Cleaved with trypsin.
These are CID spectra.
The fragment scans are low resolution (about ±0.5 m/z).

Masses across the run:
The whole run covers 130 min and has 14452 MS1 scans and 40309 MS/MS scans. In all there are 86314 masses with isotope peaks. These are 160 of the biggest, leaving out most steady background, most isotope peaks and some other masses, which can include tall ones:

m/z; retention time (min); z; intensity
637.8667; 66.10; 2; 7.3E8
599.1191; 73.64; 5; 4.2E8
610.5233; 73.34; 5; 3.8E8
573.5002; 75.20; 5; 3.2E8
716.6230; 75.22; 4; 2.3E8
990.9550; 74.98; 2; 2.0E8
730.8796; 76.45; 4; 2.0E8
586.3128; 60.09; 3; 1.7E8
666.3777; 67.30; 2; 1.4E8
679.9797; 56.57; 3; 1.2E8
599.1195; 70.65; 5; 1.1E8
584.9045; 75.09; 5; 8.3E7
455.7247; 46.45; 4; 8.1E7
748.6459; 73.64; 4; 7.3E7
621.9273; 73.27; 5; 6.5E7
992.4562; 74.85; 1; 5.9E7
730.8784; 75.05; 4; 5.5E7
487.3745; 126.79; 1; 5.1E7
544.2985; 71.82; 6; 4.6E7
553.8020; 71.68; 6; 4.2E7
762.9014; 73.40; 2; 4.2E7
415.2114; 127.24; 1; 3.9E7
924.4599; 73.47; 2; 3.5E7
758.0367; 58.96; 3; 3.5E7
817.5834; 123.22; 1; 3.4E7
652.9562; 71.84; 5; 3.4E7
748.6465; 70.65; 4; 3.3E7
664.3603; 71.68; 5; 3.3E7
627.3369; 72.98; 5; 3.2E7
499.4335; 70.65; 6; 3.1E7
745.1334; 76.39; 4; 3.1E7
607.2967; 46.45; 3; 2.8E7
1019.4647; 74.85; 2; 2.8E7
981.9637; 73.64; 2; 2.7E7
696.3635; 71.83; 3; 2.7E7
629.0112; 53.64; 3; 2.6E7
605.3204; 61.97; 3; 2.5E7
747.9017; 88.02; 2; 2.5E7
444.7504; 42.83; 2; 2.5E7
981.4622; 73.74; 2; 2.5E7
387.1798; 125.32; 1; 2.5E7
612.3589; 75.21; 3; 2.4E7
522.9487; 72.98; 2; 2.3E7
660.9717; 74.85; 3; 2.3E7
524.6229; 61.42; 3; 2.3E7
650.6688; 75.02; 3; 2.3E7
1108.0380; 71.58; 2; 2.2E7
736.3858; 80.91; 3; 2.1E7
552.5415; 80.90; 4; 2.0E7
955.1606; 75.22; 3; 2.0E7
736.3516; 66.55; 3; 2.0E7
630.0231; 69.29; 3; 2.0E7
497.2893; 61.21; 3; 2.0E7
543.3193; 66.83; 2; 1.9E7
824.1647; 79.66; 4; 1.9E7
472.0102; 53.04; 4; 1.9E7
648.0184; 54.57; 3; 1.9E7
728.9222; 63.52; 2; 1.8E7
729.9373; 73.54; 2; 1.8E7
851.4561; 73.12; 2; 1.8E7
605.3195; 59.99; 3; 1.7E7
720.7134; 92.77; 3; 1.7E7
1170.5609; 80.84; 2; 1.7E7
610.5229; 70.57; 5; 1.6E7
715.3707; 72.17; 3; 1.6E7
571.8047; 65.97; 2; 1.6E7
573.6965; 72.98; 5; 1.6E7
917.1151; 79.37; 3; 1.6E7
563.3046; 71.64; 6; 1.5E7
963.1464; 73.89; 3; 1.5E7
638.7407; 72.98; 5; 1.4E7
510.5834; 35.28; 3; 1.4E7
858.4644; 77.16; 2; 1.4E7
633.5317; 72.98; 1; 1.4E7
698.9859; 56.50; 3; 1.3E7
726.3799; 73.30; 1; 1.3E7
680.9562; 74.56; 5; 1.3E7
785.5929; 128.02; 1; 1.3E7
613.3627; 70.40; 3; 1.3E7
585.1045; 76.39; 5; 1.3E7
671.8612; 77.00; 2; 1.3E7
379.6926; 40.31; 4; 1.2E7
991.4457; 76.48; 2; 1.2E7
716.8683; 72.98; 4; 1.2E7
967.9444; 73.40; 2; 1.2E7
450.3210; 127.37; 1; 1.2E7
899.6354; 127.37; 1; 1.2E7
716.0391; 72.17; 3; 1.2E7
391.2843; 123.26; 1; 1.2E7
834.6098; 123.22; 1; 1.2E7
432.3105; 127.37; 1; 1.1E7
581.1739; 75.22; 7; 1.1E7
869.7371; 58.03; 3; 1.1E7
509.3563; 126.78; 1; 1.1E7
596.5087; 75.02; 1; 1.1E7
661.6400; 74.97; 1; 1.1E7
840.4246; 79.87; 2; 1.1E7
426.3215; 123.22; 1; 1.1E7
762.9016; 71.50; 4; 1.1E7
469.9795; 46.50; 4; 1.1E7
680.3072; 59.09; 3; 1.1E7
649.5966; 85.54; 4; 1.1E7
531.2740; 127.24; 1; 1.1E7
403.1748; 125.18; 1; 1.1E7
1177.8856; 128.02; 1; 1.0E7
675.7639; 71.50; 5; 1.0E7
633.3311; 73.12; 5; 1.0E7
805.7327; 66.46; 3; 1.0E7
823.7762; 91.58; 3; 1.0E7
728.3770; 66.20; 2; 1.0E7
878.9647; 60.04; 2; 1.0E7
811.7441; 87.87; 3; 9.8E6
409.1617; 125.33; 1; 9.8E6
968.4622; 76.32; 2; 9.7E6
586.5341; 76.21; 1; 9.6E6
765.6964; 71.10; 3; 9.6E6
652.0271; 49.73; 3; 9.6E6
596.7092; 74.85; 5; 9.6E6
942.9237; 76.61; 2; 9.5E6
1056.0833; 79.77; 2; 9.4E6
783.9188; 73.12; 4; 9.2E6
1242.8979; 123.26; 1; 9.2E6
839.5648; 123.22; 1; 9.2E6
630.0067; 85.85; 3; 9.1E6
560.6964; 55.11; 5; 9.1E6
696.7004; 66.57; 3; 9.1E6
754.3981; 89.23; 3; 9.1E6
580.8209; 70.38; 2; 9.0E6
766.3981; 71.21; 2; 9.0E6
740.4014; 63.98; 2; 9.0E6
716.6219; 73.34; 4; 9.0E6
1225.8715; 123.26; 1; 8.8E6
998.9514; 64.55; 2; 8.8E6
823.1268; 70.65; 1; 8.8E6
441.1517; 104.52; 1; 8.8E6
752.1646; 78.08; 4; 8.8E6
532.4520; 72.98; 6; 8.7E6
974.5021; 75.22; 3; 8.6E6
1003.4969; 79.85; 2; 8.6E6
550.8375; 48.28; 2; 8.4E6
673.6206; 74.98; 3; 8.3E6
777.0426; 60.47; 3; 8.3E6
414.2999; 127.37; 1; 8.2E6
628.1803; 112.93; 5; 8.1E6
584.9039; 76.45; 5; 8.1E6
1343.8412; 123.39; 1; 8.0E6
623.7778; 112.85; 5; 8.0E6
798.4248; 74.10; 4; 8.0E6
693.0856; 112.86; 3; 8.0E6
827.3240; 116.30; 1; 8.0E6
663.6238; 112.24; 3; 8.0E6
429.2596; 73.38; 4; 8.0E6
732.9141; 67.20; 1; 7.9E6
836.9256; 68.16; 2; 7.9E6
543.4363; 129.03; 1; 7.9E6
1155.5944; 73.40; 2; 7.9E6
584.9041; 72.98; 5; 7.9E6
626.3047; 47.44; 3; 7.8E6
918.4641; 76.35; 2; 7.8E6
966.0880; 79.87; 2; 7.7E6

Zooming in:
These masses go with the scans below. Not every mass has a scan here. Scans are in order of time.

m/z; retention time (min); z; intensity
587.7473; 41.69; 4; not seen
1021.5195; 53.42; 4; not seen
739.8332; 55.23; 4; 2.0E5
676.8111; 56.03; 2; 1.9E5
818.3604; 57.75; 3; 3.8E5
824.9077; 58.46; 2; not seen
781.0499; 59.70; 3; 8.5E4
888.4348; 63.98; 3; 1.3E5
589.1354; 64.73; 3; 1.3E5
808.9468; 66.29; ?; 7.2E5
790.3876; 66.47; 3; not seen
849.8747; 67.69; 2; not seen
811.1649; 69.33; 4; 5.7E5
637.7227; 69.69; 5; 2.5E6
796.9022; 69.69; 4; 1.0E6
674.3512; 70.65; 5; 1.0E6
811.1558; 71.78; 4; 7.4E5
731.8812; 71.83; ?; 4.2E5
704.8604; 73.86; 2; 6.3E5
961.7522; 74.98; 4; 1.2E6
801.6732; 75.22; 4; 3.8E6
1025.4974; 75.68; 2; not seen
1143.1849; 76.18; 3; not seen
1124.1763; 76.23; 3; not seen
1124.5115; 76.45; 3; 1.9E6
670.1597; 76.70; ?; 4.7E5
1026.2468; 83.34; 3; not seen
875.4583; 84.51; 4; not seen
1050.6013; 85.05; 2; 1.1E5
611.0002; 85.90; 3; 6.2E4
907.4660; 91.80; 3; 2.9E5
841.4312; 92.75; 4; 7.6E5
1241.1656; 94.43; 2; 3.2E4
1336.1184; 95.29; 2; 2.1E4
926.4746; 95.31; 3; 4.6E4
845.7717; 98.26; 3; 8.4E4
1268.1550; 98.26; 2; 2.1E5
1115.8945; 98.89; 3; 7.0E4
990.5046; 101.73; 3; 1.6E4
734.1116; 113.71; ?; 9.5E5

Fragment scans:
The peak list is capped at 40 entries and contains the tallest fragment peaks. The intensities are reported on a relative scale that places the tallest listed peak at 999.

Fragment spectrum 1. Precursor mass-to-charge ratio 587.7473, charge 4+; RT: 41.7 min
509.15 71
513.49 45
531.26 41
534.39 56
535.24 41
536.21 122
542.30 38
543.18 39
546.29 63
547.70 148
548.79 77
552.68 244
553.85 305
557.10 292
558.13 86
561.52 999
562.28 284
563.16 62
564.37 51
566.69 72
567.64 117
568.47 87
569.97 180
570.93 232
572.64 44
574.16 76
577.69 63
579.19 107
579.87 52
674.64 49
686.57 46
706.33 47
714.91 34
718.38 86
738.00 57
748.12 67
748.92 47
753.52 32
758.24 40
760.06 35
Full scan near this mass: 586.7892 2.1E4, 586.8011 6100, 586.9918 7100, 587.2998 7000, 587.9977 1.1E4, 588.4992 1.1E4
Best hit: not identified

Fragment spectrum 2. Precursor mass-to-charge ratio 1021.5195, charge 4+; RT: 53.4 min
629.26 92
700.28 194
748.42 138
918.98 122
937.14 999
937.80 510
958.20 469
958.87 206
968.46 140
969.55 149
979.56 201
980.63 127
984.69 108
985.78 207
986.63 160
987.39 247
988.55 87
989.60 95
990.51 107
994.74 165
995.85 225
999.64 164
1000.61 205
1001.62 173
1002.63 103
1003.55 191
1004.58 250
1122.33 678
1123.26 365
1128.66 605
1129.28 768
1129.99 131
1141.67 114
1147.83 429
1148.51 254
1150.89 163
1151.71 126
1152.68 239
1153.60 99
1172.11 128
Best hit: unidentified

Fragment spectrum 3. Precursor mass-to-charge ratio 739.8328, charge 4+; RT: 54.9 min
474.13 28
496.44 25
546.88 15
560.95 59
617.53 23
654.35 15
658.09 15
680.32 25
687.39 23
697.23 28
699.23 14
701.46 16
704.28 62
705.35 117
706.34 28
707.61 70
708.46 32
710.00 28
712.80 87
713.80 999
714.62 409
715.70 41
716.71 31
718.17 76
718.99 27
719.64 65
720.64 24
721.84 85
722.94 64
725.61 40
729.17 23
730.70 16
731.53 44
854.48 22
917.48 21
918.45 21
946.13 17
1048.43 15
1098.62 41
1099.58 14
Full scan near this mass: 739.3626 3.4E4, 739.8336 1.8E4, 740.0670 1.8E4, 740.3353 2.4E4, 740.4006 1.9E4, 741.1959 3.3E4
Best hit: no reliable match

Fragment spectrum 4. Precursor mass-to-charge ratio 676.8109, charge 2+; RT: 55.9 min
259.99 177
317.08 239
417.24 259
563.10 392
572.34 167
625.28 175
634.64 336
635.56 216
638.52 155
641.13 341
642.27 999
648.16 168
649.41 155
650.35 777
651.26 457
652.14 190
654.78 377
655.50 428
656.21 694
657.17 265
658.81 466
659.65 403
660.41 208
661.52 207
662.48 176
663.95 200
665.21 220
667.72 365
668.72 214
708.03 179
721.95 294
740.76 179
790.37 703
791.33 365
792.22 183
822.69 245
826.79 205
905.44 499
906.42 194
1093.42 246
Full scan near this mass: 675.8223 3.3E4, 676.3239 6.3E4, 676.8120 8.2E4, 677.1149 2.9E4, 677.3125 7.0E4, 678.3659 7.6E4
Best hit: (+57.02)-SDGMDPYIELR (toss-up, 55%); or SD(+57.02)GMDPYIELR (long shot, 15%)
The doubt is over which residue is modified.
Annotated peaks, assuming the first: 259.99 is b_2, 317.08 is b_3, 417.24 is y_3, 563.10 is b_5, 667.72 is p-H2O^2, 790.37 is y_6, 791.33 is y_6 iso1, 905.44 is y_7, 906.42 is y_7 iso1, 1093.42 is y_9

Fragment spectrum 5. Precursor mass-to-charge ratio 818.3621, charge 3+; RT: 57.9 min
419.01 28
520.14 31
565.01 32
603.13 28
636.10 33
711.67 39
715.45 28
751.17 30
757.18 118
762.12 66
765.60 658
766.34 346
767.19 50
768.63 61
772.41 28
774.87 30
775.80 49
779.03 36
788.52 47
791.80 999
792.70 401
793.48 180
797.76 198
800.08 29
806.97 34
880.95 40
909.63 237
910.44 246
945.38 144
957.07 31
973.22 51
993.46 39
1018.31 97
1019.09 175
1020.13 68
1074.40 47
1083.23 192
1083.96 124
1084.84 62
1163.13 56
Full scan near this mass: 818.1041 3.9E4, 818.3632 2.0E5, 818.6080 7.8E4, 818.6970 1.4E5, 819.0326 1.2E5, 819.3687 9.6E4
Best hit: (+57.02)-AC(+57.02)EFAGFQC(+57.02)QIQFGPHNEQK (long shot, 35%)
Annotated peaks: 636.10 is b_5, 880.95 is y_14^2, 909.63 is y_15^2, 945.38 is y_16^2, 1018.31 is y_17^2, 1083.23 is y_18^2, 1163.13 is y_19^2

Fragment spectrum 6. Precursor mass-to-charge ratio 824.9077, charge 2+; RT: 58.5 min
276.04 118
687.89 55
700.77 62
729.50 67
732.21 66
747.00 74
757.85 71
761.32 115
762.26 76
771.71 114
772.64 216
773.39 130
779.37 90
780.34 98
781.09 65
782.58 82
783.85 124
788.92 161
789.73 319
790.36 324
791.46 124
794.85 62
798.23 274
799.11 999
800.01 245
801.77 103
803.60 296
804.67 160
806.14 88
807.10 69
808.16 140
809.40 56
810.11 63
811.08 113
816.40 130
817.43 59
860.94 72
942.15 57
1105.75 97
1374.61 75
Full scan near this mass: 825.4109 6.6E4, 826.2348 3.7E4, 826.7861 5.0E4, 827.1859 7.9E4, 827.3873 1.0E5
Best hit: C(+57.02)NPLLFDLRDETR (very likely, 90%)
Annotated peaks: 276.04 is y_2, 687.89 is y_11^2, 789.73 is y_6, 1374.61 is y_11

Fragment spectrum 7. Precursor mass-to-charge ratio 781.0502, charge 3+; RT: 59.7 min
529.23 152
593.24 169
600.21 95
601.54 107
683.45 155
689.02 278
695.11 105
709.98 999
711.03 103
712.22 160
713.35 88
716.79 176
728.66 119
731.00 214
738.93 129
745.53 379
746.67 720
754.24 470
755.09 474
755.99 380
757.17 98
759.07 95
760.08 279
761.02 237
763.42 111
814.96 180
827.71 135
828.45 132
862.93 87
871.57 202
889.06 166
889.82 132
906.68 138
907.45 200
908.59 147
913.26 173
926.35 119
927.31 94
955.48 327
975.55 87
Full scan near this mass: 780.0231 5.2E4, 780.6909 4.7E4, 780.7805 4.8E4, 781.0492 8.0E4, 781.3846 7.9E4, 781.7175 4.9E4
Best hit: (+57.02)-REHINLGC(+57.02)DVDFDIAGPSIR (long shot, 20%); or REH(+57.02)INLGC(+57.02)DVDFDIAGPSIR (long shot, 5%)
The doubt is over which residue is modified.
Annotated peaks, assuming the first: 529.23 is y_5, 593.24 is b_4, 600.21 is y_6, 709.98 is y_19^3, 814.96 is b_13^2, 828.45 is y_8, 871.57 is b_14^2, 975.55 is y_9

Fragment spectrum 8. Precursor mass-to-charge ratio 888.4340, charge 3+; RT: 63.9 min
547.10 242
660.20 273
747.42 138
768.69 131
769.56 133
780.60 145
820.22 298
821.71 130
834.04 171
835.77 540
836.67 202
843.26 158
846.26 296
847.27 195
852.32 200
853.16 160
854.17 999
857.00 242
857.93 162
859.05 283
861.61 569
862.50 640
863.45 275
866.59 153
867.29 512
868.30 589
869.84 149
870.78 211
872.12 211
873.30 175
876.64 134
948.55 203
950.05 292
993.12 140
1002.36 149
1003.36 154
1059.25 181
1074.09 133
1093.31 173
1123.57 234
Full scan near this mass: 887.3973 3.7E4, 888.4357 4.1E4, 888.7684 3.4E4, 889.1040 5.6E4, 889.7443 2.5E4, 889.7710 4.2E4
Best hit: (+57.02)-QAQVKENENVINEYSSILEDQR (long shot, 30%)
Annotated peaks: 547.10 is y_4, 660.20 is y_5, 859.05 is b_14^2, 1002.36 is b_17^2, 1059.25 is b_18^2, 1123.57 is b_19^2

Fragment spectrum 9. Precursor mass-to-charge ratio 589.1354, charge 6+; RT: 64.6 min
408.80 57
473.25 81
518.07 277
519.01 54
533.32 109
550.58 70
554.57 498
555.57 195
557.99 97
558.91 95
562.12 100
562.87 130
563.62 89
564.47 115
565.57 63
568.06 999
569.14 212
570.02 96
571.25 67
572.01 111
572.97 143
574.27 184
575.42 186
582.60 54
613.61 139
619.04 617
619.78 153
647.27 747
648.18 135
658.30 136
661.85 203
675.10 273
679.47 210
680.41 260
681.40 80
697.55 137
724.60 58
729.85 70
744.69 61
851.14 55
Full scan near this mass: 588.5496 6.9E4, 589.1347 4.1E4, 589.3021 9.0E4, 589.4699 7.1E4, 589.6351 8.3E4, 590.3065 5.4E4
Best hit: LLLQYNAEIDDITLDHLTPLH(+57.02)VAAHC(+57.02)GHHR (long shot, 10%); or LLLQYNAEIDDITLDHLTPLHVAAHC(+57.02)GH(+57.02)HR (long shot, 10%); or LLLQYNAEIDDITLDHLTPLHVAAHC(+57.02)GHH(+57.02)R (long shot, 10%); or LLLQYNAEIDDITLDHLTPLHVAAH(+57.02)C(+57.02)GHHR (long shot, 10%)
The doubt is over which residue is modified.
Annotated peaks, assuming the first: 473.25 is y_8^2 or b_8^2

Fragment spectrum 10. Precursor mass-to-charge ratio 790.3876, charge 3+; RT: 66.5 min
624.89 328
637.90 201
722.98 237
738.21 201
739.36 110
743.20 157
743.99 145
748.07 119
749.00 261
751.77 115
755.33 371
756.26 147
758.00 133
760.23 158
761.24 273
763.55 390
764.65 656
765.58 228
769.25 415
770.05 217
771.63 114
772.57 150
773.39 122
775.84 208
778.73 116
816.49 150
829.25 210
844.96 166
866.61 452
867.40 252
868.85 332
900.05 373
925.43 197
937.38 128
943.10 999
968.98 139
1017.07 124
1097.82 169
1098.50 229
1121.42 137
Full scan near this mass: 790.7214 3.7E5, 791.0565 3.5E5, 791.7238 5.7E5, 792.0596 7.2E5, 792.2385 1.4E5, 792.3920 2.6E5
Best hit: (+57.02)-LHFFM(+15.99)PGFAPLTAQGSQQYR (long shot, 30%); or LH(+57.02)FFM(+15.99)PGFAPLTAQGSQQYR (long shot, 5%)
The doubt is over which residue is modified.
Annotated peaks, assuming the first: 624.89 is y_11^2, 738.21 is y_6, 739.36 is y_6 iso1, 816.49 is b_14^2, 844.96 is b_15^2, 937.38 is y_8, 1097.82 is b_19^2, 1121.42 is b_9

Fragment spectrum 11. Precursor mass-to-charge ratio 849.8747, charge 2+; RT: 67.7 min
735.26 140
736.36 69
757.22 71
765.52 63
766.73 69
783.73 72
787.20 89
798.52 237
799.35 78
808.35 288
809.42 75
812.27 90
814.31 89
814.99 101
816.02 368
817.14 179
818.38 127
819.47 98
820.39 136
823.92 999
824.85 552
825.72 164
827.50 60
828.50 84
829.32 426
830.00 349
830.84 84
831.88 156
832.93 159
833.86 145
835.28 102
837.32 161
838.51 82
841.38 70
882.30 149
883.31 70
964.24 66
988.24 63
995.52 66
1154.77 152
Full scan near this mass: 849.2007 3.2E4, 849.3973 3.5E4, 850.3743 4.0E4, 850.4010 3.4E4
Best hit: DADEC(+57.02)LLFGEEIC(+57.02)K (very likely, 90%)
Annotated peaks: 735.26 is y_6, 736.36 is y_6 iso1, 882.30 is y_7, 883.31 is y_7 iso1, 964.24 is b_8, 995.52 is y_8

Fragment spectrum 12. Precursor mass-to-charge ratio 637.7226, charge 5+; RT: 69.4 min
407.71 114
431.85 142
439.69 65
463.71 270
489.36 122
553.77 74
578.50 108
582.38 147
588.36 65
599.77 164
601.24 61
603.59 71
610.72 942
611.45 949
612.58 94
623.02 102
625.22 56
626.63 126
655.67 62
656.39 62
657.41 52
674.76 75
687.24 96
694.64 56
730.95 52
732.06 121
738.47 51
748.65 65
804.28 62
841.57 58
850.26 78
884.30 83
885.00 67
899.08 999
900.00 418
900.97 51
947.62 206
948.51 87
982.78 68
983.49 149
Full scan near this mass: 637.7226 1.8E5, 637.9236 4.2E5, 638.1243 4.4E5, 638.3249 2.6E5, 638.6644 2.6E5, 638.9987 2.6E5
Best hit: FILREDPAYLHYYDPAGGEDPLGAVHLR (very likely, 90%)
Annotated peaks: 431.85 is y_8^2, 463.71 is y_14^3, 489.36 is y_9^2, 582.38 is y_11^2, 599.77 is b_14^3, 610.72 is y_17^3 or y_12^2, 841.57 is b_13^2, 899.08 is b_14^2, 947.62 is b_15^2

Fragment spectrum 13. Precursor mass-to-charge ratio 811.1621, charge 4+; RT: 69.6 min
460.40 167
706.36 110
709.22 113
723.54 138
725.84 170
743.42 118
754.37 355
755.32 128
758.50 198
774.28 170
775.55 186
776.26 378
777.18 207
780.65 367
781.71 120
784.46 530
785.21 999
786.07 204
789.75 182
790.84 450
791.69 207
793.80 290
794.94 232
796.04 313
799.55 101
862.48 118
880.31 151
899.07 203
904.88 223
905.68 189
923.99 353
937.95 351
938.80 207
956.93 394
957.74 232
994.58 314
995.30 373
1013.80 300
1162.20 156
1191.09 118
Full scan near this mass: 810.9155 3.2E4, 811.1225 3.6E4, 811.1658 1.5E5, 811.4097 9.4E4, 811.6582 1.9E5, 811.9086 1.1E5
Best hit: FILREDPAYLHYYDPAGGEDPLGAVH(+57.02)LR (long shot, 35%)
Annotated peaks: 460.40 is y_8^2, 709.22 is y_6, 723.54 is y_14^2, 774.28 is b_6, 780.65 is y_15^2, 862.48 is y_16^2, 899.07 is b_14^2, 904.88 is y_24^3, 956.93 is y_25^3, 994.58 is y_26^3, 1162.20 is b_20^2

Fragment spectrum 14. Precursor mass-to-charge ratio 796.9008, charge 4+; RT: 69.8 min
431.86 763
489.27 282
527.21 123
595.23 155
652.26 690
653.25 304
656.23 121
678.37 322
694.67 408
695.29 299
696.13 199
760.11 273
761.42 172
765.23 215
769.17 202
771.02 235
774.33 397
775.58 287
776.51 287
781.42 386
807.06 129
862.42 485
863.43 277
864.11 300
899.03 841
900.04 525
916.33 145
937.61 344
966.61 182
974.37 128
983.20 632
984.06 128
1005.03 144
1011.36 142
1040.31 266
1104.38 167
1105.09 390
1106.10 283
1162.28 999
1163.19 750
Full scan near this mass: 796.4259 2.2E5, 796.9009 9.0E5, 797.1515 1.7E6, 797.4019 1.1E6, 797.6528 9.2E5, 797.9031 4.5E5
Best hit: FILREDPAYLHYYDPAGGEDPLGAVHLR (near certain, 99%)
Annotated peaks: 489.27 is y_9^2, 595.23 is y_5, 652.26 is y_6, 653.25 is y_6 iso1, 656.23 is y_18^3, 678.37 is b_11^2, 694.67 is y_14^2, 760.11 is b_12^2, 765.23 is y_7, 774.33 is b_6, 862.42 is y_8, 863.43 is y_8 iso1, 864.11 is b_23^3, 899.03 is b_14^2, 937.61 is y_25^3, 966.61 is b_26^3, 983.20 is b_16^2, 1011.36 is b_17^2, 1040.31 is y_19^2 or b_18^2, 1104.38 is b_19^2, 1105.09 is b_9, 1106.10 is b_9 iso1, 1162.28 is b_20^2

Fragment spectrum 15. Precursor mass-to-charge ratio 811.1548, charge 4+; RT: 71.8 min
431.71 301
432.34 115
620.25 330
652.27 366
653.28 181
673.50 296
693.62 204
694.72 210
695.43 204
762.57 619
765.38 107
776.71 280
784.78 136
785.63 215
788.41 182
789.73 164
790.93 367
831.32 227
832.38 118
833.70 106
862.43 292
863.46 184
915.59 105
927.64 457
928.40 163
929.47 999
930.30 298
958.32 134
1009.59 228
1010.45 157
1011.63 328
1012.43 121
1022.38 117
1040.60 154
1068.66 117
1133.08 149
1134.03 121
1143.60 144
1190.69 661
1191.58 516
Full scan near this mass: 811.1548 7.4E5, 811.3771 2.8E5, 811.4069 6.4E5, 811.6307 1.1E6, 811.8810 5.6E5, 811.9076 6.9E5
Best hit: FILRE(+57.02)DPAYLHYYDPAGGEDPLGAVHLR (long shot, 20%); or FILRED(+57.02)PAYLHYYDPAGGEDPLGAVHLR (long shot, 20%); or (+57.02)-FILREDPAYLHYYDPAGGEDPLGAVHLR (long shot, 15%); or FILREDPAYLH(+57.02)YYDPAGGEDPLGAVHLR (long shot, 5%)
The doubt is over which residue is modified.
Annotated peaks, assuming the first: 431.71 is y_8^2, 652.27 is y_6, 653.28 is y_6 iso1, 694.72 is y_14^2, 765.38 is y_7, 788.41 is b_12^2, 831.32 is b_6, 832.38 is b_6 iso1, 833.70 is y_16^2, 862.43 is y_8, 863.46 is y_8 iso1, 915.59 is y_17^2, 927.64 is b_14^2, 1011.63 is b_16^2, 1040.60 is y_19^2, 1068.66 is b_18^2, 1133.08 is b_19^2, 1190.69 is b_20^2

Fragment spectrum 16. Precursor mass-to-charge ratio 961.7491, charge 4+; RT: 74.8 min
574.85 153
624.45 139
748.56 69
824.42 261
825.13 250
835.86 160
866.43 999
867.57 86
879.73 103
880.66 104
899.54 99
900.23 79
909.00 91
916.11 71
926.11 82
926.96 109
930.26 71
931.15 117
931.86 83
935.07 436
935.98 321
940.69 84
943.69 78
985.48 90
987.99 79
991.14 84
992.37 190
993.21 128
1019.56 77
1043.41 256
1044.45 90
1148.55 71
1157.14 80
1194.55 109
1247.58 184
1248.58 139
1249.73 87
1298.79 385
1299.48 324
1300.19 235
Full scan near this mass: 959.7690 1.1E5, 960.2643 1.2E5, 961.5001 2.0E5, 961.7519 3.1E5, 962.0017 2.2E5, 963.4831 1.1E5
Best hit: KGSITSVQAIYVPADDLTDPAPATTFAHLDATTVLSR with an M+1 precursor (long shot, 35%)
Annotated peaks: 574.85 is b_11^2, 624.45 is b_12^2, 866.43 is y_25^3, 926.11 is y_18-H2O^2, 930.26 is b_18^2, 935.07 is y_18^2, 985.48 is b_10, 987.99 is b_19^2, 991.14 is y_28^3, 992.37 is y_19^2, 1043.41 is y_20^2, 1148.55 is b_11, 1157.14 is y_22^2 or b_34^3, 1247.58 is b_12, 1248.58 is b_12 iso1, 1298.79 is y_25^2

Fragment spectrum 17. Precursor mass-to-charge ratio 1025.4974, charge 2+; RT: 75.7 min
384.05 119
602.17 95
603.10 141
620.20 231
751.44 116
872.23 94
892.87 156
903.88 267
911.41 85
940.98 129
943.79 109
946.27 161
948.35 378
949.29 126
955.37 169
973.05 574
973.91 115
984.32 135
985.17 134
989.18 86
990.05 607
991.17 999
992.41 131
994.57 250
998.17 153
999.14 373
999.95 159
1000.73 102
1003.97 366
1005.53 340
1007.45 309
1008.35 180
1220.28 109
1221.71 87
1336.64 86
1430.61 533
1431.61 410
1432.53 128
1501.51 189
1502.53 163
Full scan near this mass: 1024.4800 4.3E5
Best hit: (+57.02)-SVSAFAPIC(+57.02)NPVLC(+57.02)SWGK (long shot, 35%)
Annotated peaks: 384.05 is b_4-H2O, 602.17 is b_6-H2O, 620.20 is b_6, 751.44 is y_13^2, 903.88 is y_16^2, 946.27 is y_8, 990.05 is b_9, 1220.28 is y_10, 1430.61 is y_12, 1431.61 is y_12 iso1, 1501.51 is y_13, 1502.53 is y_13 iso1

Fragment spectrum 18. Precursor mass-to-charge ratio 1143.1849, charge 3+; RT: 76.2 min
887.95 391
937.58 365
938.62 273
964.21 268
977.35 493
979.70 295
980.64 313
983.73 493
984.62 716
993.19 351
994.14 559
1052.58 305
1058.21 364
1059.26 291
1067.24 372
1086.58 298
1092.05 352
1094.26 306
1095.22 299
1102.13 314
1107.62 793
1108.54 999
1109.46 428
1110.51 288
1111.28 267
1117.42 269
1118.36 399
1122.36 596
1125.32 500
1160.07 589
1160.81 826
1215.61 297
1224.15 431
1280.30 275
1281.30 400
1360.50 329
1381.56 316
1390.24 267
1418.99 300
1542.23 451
Best hit: ESESC(+57.02)DC(+57.02)LQGFQIVH(+57.02)SLGGGTGSGMGTLLMNK (long shot, 35%)
Annotated peaks: 887.95 is y_18^2, 937.58 is y_19^2, 964.21 is y_9 or b_8-NH3, 994.14 is y_20^2, 1058.21 is y_21^2, 1108.54 is y_11, 1160.07 is y_23^2, 1215.61 is y_24-NH3^2 or y_24-H2O^2, 1224.15 is y_24^2, 1360.50 is y_26^2

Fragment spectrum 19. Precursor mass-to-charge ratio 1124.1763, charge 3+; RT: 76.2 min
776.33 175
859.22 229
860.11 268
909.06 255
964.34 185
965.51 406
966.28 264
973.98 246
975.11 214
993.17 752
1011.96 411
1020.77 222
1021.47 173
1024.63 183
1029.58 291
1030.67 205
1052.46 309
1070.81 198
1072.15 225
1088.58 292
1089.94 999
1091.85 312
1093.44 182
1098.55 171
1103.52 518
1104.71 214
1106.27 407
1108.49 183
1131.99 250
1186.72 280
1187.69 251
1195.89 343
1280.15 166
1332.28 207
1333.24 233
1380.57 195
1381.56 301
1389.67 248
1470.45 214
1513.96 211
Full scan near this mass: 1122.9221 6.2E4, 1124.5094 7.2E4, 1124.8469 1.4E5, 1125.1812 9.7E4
Best hit: ESESC(+57.02)DC(+57.02)LQGFQIVHSLGGGTGSGMGTLLMNK (very likely, 90%)
Annotated peaks: 776.33 is y_7, 909.06 is y_19^2, 965.51 is y_20^2, 1024.63 is b_18^2, 1029.58 is y_21^2, 1052.46 is y_30^3, 1103.52 is y_22^2, 1108.49 is y_11, 1131.99 is b_21^2 or y_23^2, 1186.72 is y_24-H2O^2, 1195.89 is y_24^2, 1332.28 is y_26^2, 1380.57 is y_15, 1389.67 is y_27^2

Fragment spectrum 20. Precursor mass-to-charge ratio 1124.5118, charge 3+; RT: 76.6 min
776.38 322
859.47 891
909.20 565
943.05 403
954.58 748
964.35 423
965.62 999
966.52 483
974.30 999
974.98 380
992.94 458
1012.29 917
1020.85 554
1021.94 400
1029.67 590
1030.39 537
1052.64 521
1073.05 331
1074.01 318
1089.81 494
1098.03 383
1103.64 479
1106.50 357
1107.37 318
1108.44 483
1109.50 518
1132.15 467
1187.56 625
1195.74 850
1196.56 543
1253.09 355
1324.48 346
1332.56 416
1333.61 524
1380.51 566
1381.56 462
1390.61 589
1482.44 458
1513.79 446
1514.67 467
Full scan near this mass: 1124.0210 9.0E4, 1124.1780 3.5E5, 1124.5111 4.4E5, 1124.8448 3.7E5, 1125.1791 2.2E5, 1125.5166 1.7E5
Best hit: ESESC(+57.02)DC(+57.02)LQGFQIVHSLGGGTGSGMGTLLMNK with an M+1 precursor (likely, 70%); or ESESC(+57.02)DC(+57.02)LQGFQ(+0.98)IVHSLGGGTGSGMGTLLMNK (long shot, 10%)
Annotated peaks, assuming the first: 776.38 is y_7, 859.47 is y_18^2, 909.20 is y_19^2, 964.35 is y_9, 965.62 is y_20^2, 1029.67 is y_21^2, 1108.44 is y_11, 1195.74 is y_24^2, 1332.56 is y_26^2, 1380.51 is y_15, 1381.56 is y_15 iso1

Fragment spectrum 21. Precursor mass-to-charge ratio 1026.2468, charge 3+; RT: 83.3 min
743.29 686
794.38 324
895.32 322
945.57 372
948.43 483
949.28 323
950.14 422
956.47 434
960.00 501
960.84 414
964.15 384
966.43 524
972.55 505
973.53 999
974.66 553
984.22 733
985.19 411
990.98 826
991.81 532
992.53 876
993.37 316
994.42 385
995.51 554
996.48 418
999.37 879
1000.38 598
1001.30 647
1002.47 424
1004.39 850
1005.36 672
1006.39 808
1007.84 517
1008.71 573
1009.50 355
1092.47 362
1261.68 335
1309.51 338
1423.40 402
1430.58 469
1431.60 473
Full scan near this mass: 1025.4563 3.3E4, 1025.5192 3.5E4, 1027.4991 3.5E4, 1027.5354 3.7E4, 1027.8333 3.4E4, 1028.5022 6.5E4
Best hit: VYLFLQPKGPQALSTPTLLLTGTQLYGR with an M+1 precursor (toss-up, 60%)
Annotated peaks: 794.38 is y_7, 895.32 is y_8, 1008.71 is y_9

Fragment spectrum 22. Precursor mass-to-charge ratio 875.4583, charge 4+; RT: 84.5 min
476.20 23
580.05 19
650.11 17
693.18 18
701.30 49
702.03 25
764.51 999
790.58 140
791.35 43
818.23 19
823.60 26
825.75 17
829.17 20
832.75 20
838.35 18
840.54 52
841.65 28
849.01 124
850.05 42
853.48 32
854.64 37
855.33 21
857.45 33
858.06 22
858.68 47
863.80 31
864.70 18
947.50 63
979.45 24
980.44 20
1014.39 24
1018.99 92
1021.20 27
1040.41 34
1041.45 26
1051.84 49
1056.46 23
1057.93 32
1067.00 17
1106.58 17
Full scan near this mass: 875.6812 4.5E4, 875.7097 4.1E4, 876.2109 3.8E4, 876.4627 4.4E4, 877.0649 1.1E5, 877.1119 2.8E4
Best hit: PEEFFQFLYPKTGVTGPYVLGTGLSLYFLSK (toss-up, 55%); or SFQHLLQTLNRPDSELQLSTGNGLFVNNDLK (long shot, 10%)
Another sequence also explains some of the peaks.
Annotated peaks, assuming the first: 476.20 is y_4-H2O, 764.51 is b_12^2, 840.54 is y_7-NH3, 841.65 is y_7-NH3 iso1, 849.01 is y_16-H2O^2, 857.45 is y_7, 858.06 is y_16^2

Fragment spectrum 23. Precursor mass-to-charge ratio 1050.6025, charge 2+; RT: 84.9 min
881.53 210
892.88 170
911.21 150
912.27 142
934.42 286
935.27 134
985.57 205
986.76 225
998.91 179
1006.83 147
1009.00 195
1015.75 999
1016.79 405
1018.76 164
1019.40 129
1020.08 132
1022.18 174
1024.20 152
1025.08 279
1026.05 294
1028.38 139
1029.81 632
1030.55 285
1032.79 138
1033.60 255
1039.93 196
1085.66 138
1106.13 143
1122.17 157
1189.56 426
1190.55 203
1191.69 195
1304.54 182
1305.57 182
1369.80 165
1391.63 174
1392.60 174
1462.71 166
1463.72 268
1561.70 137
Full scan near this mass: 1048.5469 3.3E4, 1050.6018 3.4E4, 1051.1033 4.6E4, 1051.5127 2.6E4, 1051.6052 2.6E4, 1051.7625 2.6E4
Best hit: LIAQIVASDPVLYSEAILGK (very likely, 90%)
Annotated peaks: 1189.56 is y_11, 1190.55 is y_11 iso1, 1304.54 is y_12, 1305.57 is y_12 iso1, 1391.63 is y_13, 1392.60 is y_13 iso1, 1462.71 is y_14, 1561.70 is y_15

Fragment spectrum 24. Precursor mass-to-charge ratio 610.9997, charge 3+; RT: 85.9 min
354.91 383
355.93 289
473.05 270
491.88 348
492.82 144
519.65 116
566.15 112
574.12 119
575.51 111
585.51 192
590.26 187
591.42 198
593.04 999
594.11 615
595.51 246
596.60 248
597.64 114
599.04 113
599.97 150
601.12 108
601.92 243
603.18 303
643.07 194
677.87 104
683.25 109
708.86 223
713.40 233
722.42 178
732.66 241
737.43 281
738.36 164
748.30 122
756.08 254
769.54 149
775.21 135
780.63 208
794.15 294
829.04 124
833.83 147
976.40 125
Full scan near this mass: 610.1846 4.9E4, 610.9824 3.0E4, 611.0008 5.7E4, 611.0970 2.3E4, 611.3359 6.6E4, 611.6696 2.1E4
Best hit: (+57.02)-RNDSIIVDIFHGLFK (toss-up, 45%)
Annotated peaks: 748.30 is y_6, 769.54 is b_13^2, 976.40 is y_8

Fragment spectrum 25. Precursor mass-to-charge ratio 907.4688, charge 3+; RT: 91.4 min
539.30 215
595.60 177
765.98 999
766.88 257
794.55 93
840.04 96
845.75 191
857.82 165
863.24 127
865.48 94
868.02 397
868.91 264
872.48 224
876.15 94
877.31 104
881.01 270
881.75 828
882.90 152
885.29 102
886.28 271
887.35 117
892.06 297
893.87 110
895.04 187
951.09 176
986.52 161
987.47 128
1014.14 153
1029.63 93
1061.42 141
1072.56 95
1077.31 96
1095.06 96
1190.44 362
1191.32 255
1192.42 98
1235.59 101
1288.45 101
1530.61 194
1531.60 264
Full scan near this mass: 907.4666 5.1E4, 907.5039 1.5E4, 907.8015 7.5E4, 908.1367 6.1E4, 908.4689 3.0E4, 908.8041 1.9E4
Best hit: HEPVGVC(+57.02)GQIIPWNFPLLMQAWK (very likely, 90%)
Annotated peaks: 539.30 is b_10^2, 595.60 is b_11^2, 765.98 is y_12^2, 794.55 is b_14^2, 868.02 is b_15^2, 986.52 is y_8, 987.47 is y_8 iso1, 1029.63 is b_18^2, 1077.31 is b_10, 1095.06 is b_19^2, 1190.44 is b_11, 1191.32 is b_11 iso1, 1530.61 is y_12

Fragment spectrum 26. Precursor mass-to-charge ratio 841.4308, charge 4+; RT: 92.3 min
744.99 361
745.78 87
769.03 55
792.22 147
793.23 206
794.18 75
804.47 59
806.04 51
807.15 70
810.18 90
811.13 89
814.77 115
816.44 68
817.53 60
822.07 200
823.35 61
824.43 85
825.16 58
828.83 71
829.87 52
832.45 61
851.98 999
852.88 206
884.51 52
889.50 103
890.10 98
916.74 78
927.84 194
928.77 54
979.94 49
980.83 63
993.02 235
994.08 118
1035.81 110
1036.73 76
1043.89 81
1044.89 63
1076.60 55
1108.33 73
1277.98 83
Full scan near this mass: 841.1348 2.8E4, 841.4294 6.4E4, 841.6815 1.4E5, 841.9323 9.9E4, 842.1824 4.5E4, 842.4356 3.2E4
Best hit: QEEPVNIPQLQQQVETLYHSLLDRAEER (very likely, 90%)
Annotated peaks: 816.44 is b_14^2, 851.98 is y_21^3, 889.50 is b_8-H2O or y_22^3, 927.84 is y_23^3, 993.02 is y_25^3, 1043.89 is y_17^2, 1108.33 is y_18^2

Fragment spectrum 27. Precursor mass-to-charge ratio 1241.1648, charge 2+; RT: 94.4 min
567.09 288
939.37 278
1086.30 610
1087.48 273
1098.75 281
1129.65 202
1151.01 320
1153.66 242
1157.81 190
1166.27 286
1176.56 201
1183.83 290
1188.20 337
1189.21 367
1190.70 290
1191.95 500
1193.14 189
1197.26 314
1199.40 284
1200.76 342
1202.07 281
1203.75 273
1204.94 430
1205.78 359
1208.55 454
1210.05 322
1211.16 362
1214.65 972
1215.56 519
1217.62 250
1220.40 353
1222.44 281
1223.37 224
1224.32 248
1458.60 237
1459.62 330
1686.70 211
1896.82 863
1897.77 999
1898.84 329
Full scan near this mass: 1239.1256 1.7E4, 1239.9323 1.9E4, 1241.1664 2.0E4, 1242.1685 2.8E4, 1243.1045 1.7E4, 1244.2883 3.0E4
Best hit: LTEAGIPLEVTTGIFSNISSIYR (very likely, 90%)
Annotated peaks: 567.09 is b_6-H2O, 939.37 is y_8, 1086.30 is y_9, 1087.48 is y_9 iso1, 1199.40 is y_10, 1458.60 is y_13, 1686.70 is y_15, 1896.82 is y_17, 1897.77 is y_17 iso1

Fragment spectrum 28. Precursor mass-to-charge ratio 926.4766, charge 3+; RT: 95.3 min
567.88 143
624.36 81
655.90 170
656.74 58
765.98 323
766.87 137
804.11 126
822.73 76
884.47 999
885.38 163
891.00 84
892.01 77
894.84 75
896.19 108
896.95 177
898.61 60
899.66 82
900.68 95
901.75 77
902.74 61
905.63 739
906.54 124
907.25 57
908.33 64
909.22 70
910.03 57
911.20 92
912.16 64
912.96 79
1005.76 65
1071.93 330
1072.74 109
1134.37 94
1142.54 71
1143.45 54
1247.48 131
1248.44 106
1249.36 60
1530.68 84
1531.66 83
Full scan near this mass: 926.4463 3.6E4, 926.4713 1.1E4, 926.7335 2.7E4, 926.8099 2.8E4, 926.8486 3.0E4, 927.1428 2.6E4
Best hit: no confident match

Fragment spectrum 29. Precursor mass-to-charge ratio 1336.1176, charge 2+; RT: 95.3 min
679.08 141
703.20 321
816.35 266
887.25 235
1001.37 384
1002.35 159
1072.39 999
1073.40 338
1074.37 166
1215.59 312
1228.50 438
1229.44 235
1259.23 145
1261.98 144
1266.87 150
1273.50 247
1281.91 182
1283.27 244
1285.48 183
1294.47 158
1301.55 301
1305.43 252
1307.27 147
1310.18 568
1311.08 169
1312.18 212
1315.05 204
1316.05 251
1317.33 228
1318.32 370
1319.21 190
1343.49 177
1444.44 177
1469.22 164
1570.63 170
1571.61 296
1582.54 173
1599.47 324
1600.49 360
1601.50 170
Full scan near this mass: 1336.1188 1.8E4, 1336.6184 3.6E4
Best hit: (+57.02)-IYDDDFFQNLDGVANALDNIDAR (long shot, 30%)
Annotated peaks: 679.08 is b_5, 703.20 is y_6, 816.35 is y_7, 887.25 is y_8, 1001.37 is y_9, 1002.35 is y_9 iso1, 1072.39 is y_10, 1073.40 is y_10 iso1, 1228.50 is y_12, 1229.44 is y_12 iso1, 1343.49 is y_13, 1570.63 is y_15, 1571.61 is a_13, 1582.54 is b_13-NH3, 1599.47 is b_13, 1600.49 is b_13 iso1

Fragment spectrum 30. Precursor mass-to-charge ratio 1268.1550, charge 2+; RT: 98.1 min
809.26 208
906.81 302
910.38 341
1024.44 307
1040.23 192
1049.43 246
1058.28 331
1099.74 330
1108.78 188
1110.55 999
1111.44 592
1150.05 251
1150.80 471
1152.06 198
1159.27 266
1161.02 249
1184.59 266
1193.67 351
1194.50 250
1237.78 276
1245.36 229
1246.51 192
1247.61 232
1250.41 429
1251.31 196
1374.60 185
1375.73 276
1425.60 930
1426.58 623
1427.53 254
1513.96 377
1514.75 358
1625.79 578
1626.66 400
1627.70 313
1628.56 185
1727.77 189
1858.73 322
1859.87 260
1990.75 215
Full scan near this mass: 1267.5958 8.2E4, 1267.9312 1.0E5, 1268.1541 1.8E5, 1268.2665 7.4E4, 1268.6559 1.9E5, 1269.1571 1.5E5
Best hit: LTTPTYGDLNHLVSLTMSGITTSL (very likely, 90%)
Annotated peaks: 809.26 is y_8, 910.38 is y_9, 1108.78 is b_21^2, 1110.55 is y_11, 1111.44 is y_11 iso1, 1152.06 is y_22-H2O^2, 1159.27 is b_22^2, 1161.02 is y_22^2, 1425.60 is b_13, 1426.58 is b_13 iso1, 1625.79 is b_15, 1626.66 is b_15 iso1, 1858.73 is y_18, 1859.87 is y_18 iso1

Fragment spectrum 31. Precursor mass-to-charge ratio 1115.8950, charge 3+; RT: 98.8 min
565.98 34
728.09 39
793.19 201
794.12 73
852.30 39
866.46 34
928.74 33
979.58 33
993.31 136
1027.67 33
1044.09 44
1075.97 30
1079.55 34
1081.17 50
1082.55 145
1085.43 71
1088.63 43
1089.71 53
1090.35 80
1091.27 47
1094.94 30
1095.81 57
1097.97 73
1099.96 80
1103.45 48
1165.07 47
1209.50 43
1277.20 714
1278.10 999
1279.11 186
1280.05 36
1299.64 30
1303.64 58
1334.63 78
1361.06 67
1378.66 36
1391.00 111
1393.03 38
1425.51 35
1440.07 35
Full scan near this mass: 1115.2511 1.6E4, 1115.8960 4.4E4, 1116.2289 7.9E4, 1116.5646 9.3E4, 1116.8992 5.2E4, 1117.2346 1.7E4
Best hit: (-17.03)-QEEPVNIPQLQQQVETLYHSLLDRAEER (very likely, 90%)
Annotated peaks: 793.19 is b_7, 794.12 is b_7 iso1, 866.46 is y_14^2, 979.58 is b_17^2, 993.31 is y_25^3, 1044.09 is y_17^2, 1088.63 is y_9, 1277.20 is y_21^2, 1278.10 is b_22-NH3^2, 1391.00 is y_23^2

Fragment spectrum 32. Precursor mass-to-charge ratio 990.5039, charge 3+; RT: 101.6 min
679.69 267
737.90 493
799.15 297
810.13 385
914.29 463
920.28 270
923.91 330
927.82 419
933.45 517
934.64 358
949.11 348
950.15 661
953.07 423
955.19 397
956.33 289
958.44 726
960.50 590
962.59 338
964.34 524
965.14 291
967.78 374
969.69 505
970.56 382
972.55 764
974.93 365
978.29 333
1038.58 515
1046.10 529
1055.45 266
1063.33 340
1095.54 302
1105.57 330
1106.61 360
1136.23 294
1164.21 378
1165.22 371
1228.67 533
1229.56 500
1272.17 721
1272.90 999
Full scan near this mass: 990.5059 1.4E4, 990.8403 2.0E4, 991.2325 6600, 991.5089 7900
Best hit: VLTLSEDSPYETLH(+57.02)SFISNAVAPFFK (long shot, 25%); or VLTLSEDSPYE(+57.02)TLHSFISNAVAPFFK (long shot, 10%)
The doubt is over which residue is modified.
Annotated peaks, assuming the first: 920.28 is y_24^3, 933.45 is y_16^2, 1063.33 is y_18^2, 1105.57 is b_10, 1106.61 is y_19^2, 1164.21 is y_20^2, 1228.67 is y_21^2, 1272.17 is y_22^2

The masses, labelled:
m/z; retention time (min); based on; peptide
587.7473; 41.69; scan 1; unassigned
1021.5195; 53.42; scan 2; unassigned
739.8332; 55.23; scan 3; unassigned
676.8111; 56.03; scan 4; (+57.02)-SDGMDPYIELR (uncertain)
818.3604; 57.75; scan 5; (+57.02)-AC(+57.02)EFAGFQC(+57.02)QIQFGPHNEQK (only a guess)
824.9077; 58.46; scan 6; C(+57.02)NPLLFDLRDETR
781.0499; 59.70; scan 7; (+57.02)-REHINLGC(+57.02)DVDFDIAGPSIR (only a guess)
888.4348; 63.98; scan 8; (+57.02)-QAQVKENENVINEYSSILEDQR (only a guess)
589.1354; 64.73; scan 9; LLLQYNAEIDDITLDHLTPLH(+57.02)VAAHC(+57.02)GHHR (only a guess)
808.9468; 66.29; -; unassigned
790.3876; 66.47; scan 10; (+57.02)-LHFFM(+15.99)PGFAPLTAQGSQQYR (only a guess)
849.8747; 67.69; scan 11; DADEC(+57.02)LLFGEEIC(+57.02)K
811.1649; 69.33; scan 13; FILREDPAYLHYYDPAGGEDPLGAVH(+57.02)LR (only a guess)
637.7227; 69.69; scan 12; FILREDPAYLHYYDPAGGEDPLGAVHLR
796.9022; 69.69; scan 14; FILREDPAYLHYYDPAGGEDPLGAVHLR
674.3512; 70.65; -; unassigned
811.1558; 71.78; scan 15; FILRE(+57.02)DPAYLHYYDPAGGEDPLGAVHLR (only a guess)
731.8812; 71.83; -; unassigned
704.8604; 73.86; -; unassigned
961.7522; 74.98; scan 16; KGSITSVQAIYVPADDLTDPAPATTFAHLDATTVLSR with an M+1 precursor (only a guess)
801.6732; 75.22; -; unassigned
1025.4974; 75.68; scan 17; (+57.02)-SVSAFAPIC(+57.02)NPVLC(+57.02)SWGK (only a guess)
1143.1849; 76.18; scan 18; ESESC(+57.02)DC(+57.02)LQGFQIVH(+57.02)SLGGGTGSGMGTLLMNK (only a guess)
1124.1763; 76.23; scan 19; ESESC(+57.02)DC(+57.02)LQGFQIVHSLGGGTGSGMGTLLMNK
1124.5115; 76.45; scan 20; ESESC(+57.02)DC(+57.02)LQGFQIVHSLGGGTGSGMGTLLMNK with an M+1 precursor (uncertain)
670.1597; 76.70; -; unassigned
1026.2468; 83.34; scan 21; VYLFLQPKGPQALSTPTLLLTGTQLYGR with an M+1 precursor (uncertain)
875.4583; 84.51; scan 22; PEEFFQFLYPKTGVTGPYVLGTGLSLYFLSK (uncertain)
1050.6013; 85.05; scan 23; LIAQIVASDPVLYSEAILGK
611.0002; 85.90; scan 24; (+57.02)-RNDSIIVDIFHGLFK (only a guess)
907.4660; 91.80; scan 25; HEPVGVC(+57.02)GQIIPWNFPLLMQAWK
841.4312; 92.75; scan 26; QEEPVNIPQLQQQVETLYHSLLDRAEER
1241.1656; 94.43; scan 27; LTEAGIPLEVTTGIFSNISSIYR
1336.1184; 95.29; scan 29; (+57.02)-IYDDDFFQNLDGVANALDNIDAR (only a guess)
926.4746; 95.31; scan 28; unassigned
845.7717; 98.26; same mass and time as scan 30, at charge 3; LTTPTYGDLNHLVSLTMSGITTSL
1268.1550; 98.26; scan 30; LTTPTYGDLNHLVSLTMSGITTSL
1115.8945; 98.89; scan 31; (-17.03)-QEEPVNIPQLQQQVETLYHSLLDRAEER
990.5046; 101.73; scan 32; VLTLSEDSPYETLH(+57.02)SFISNAVAPFFK (only a guess)
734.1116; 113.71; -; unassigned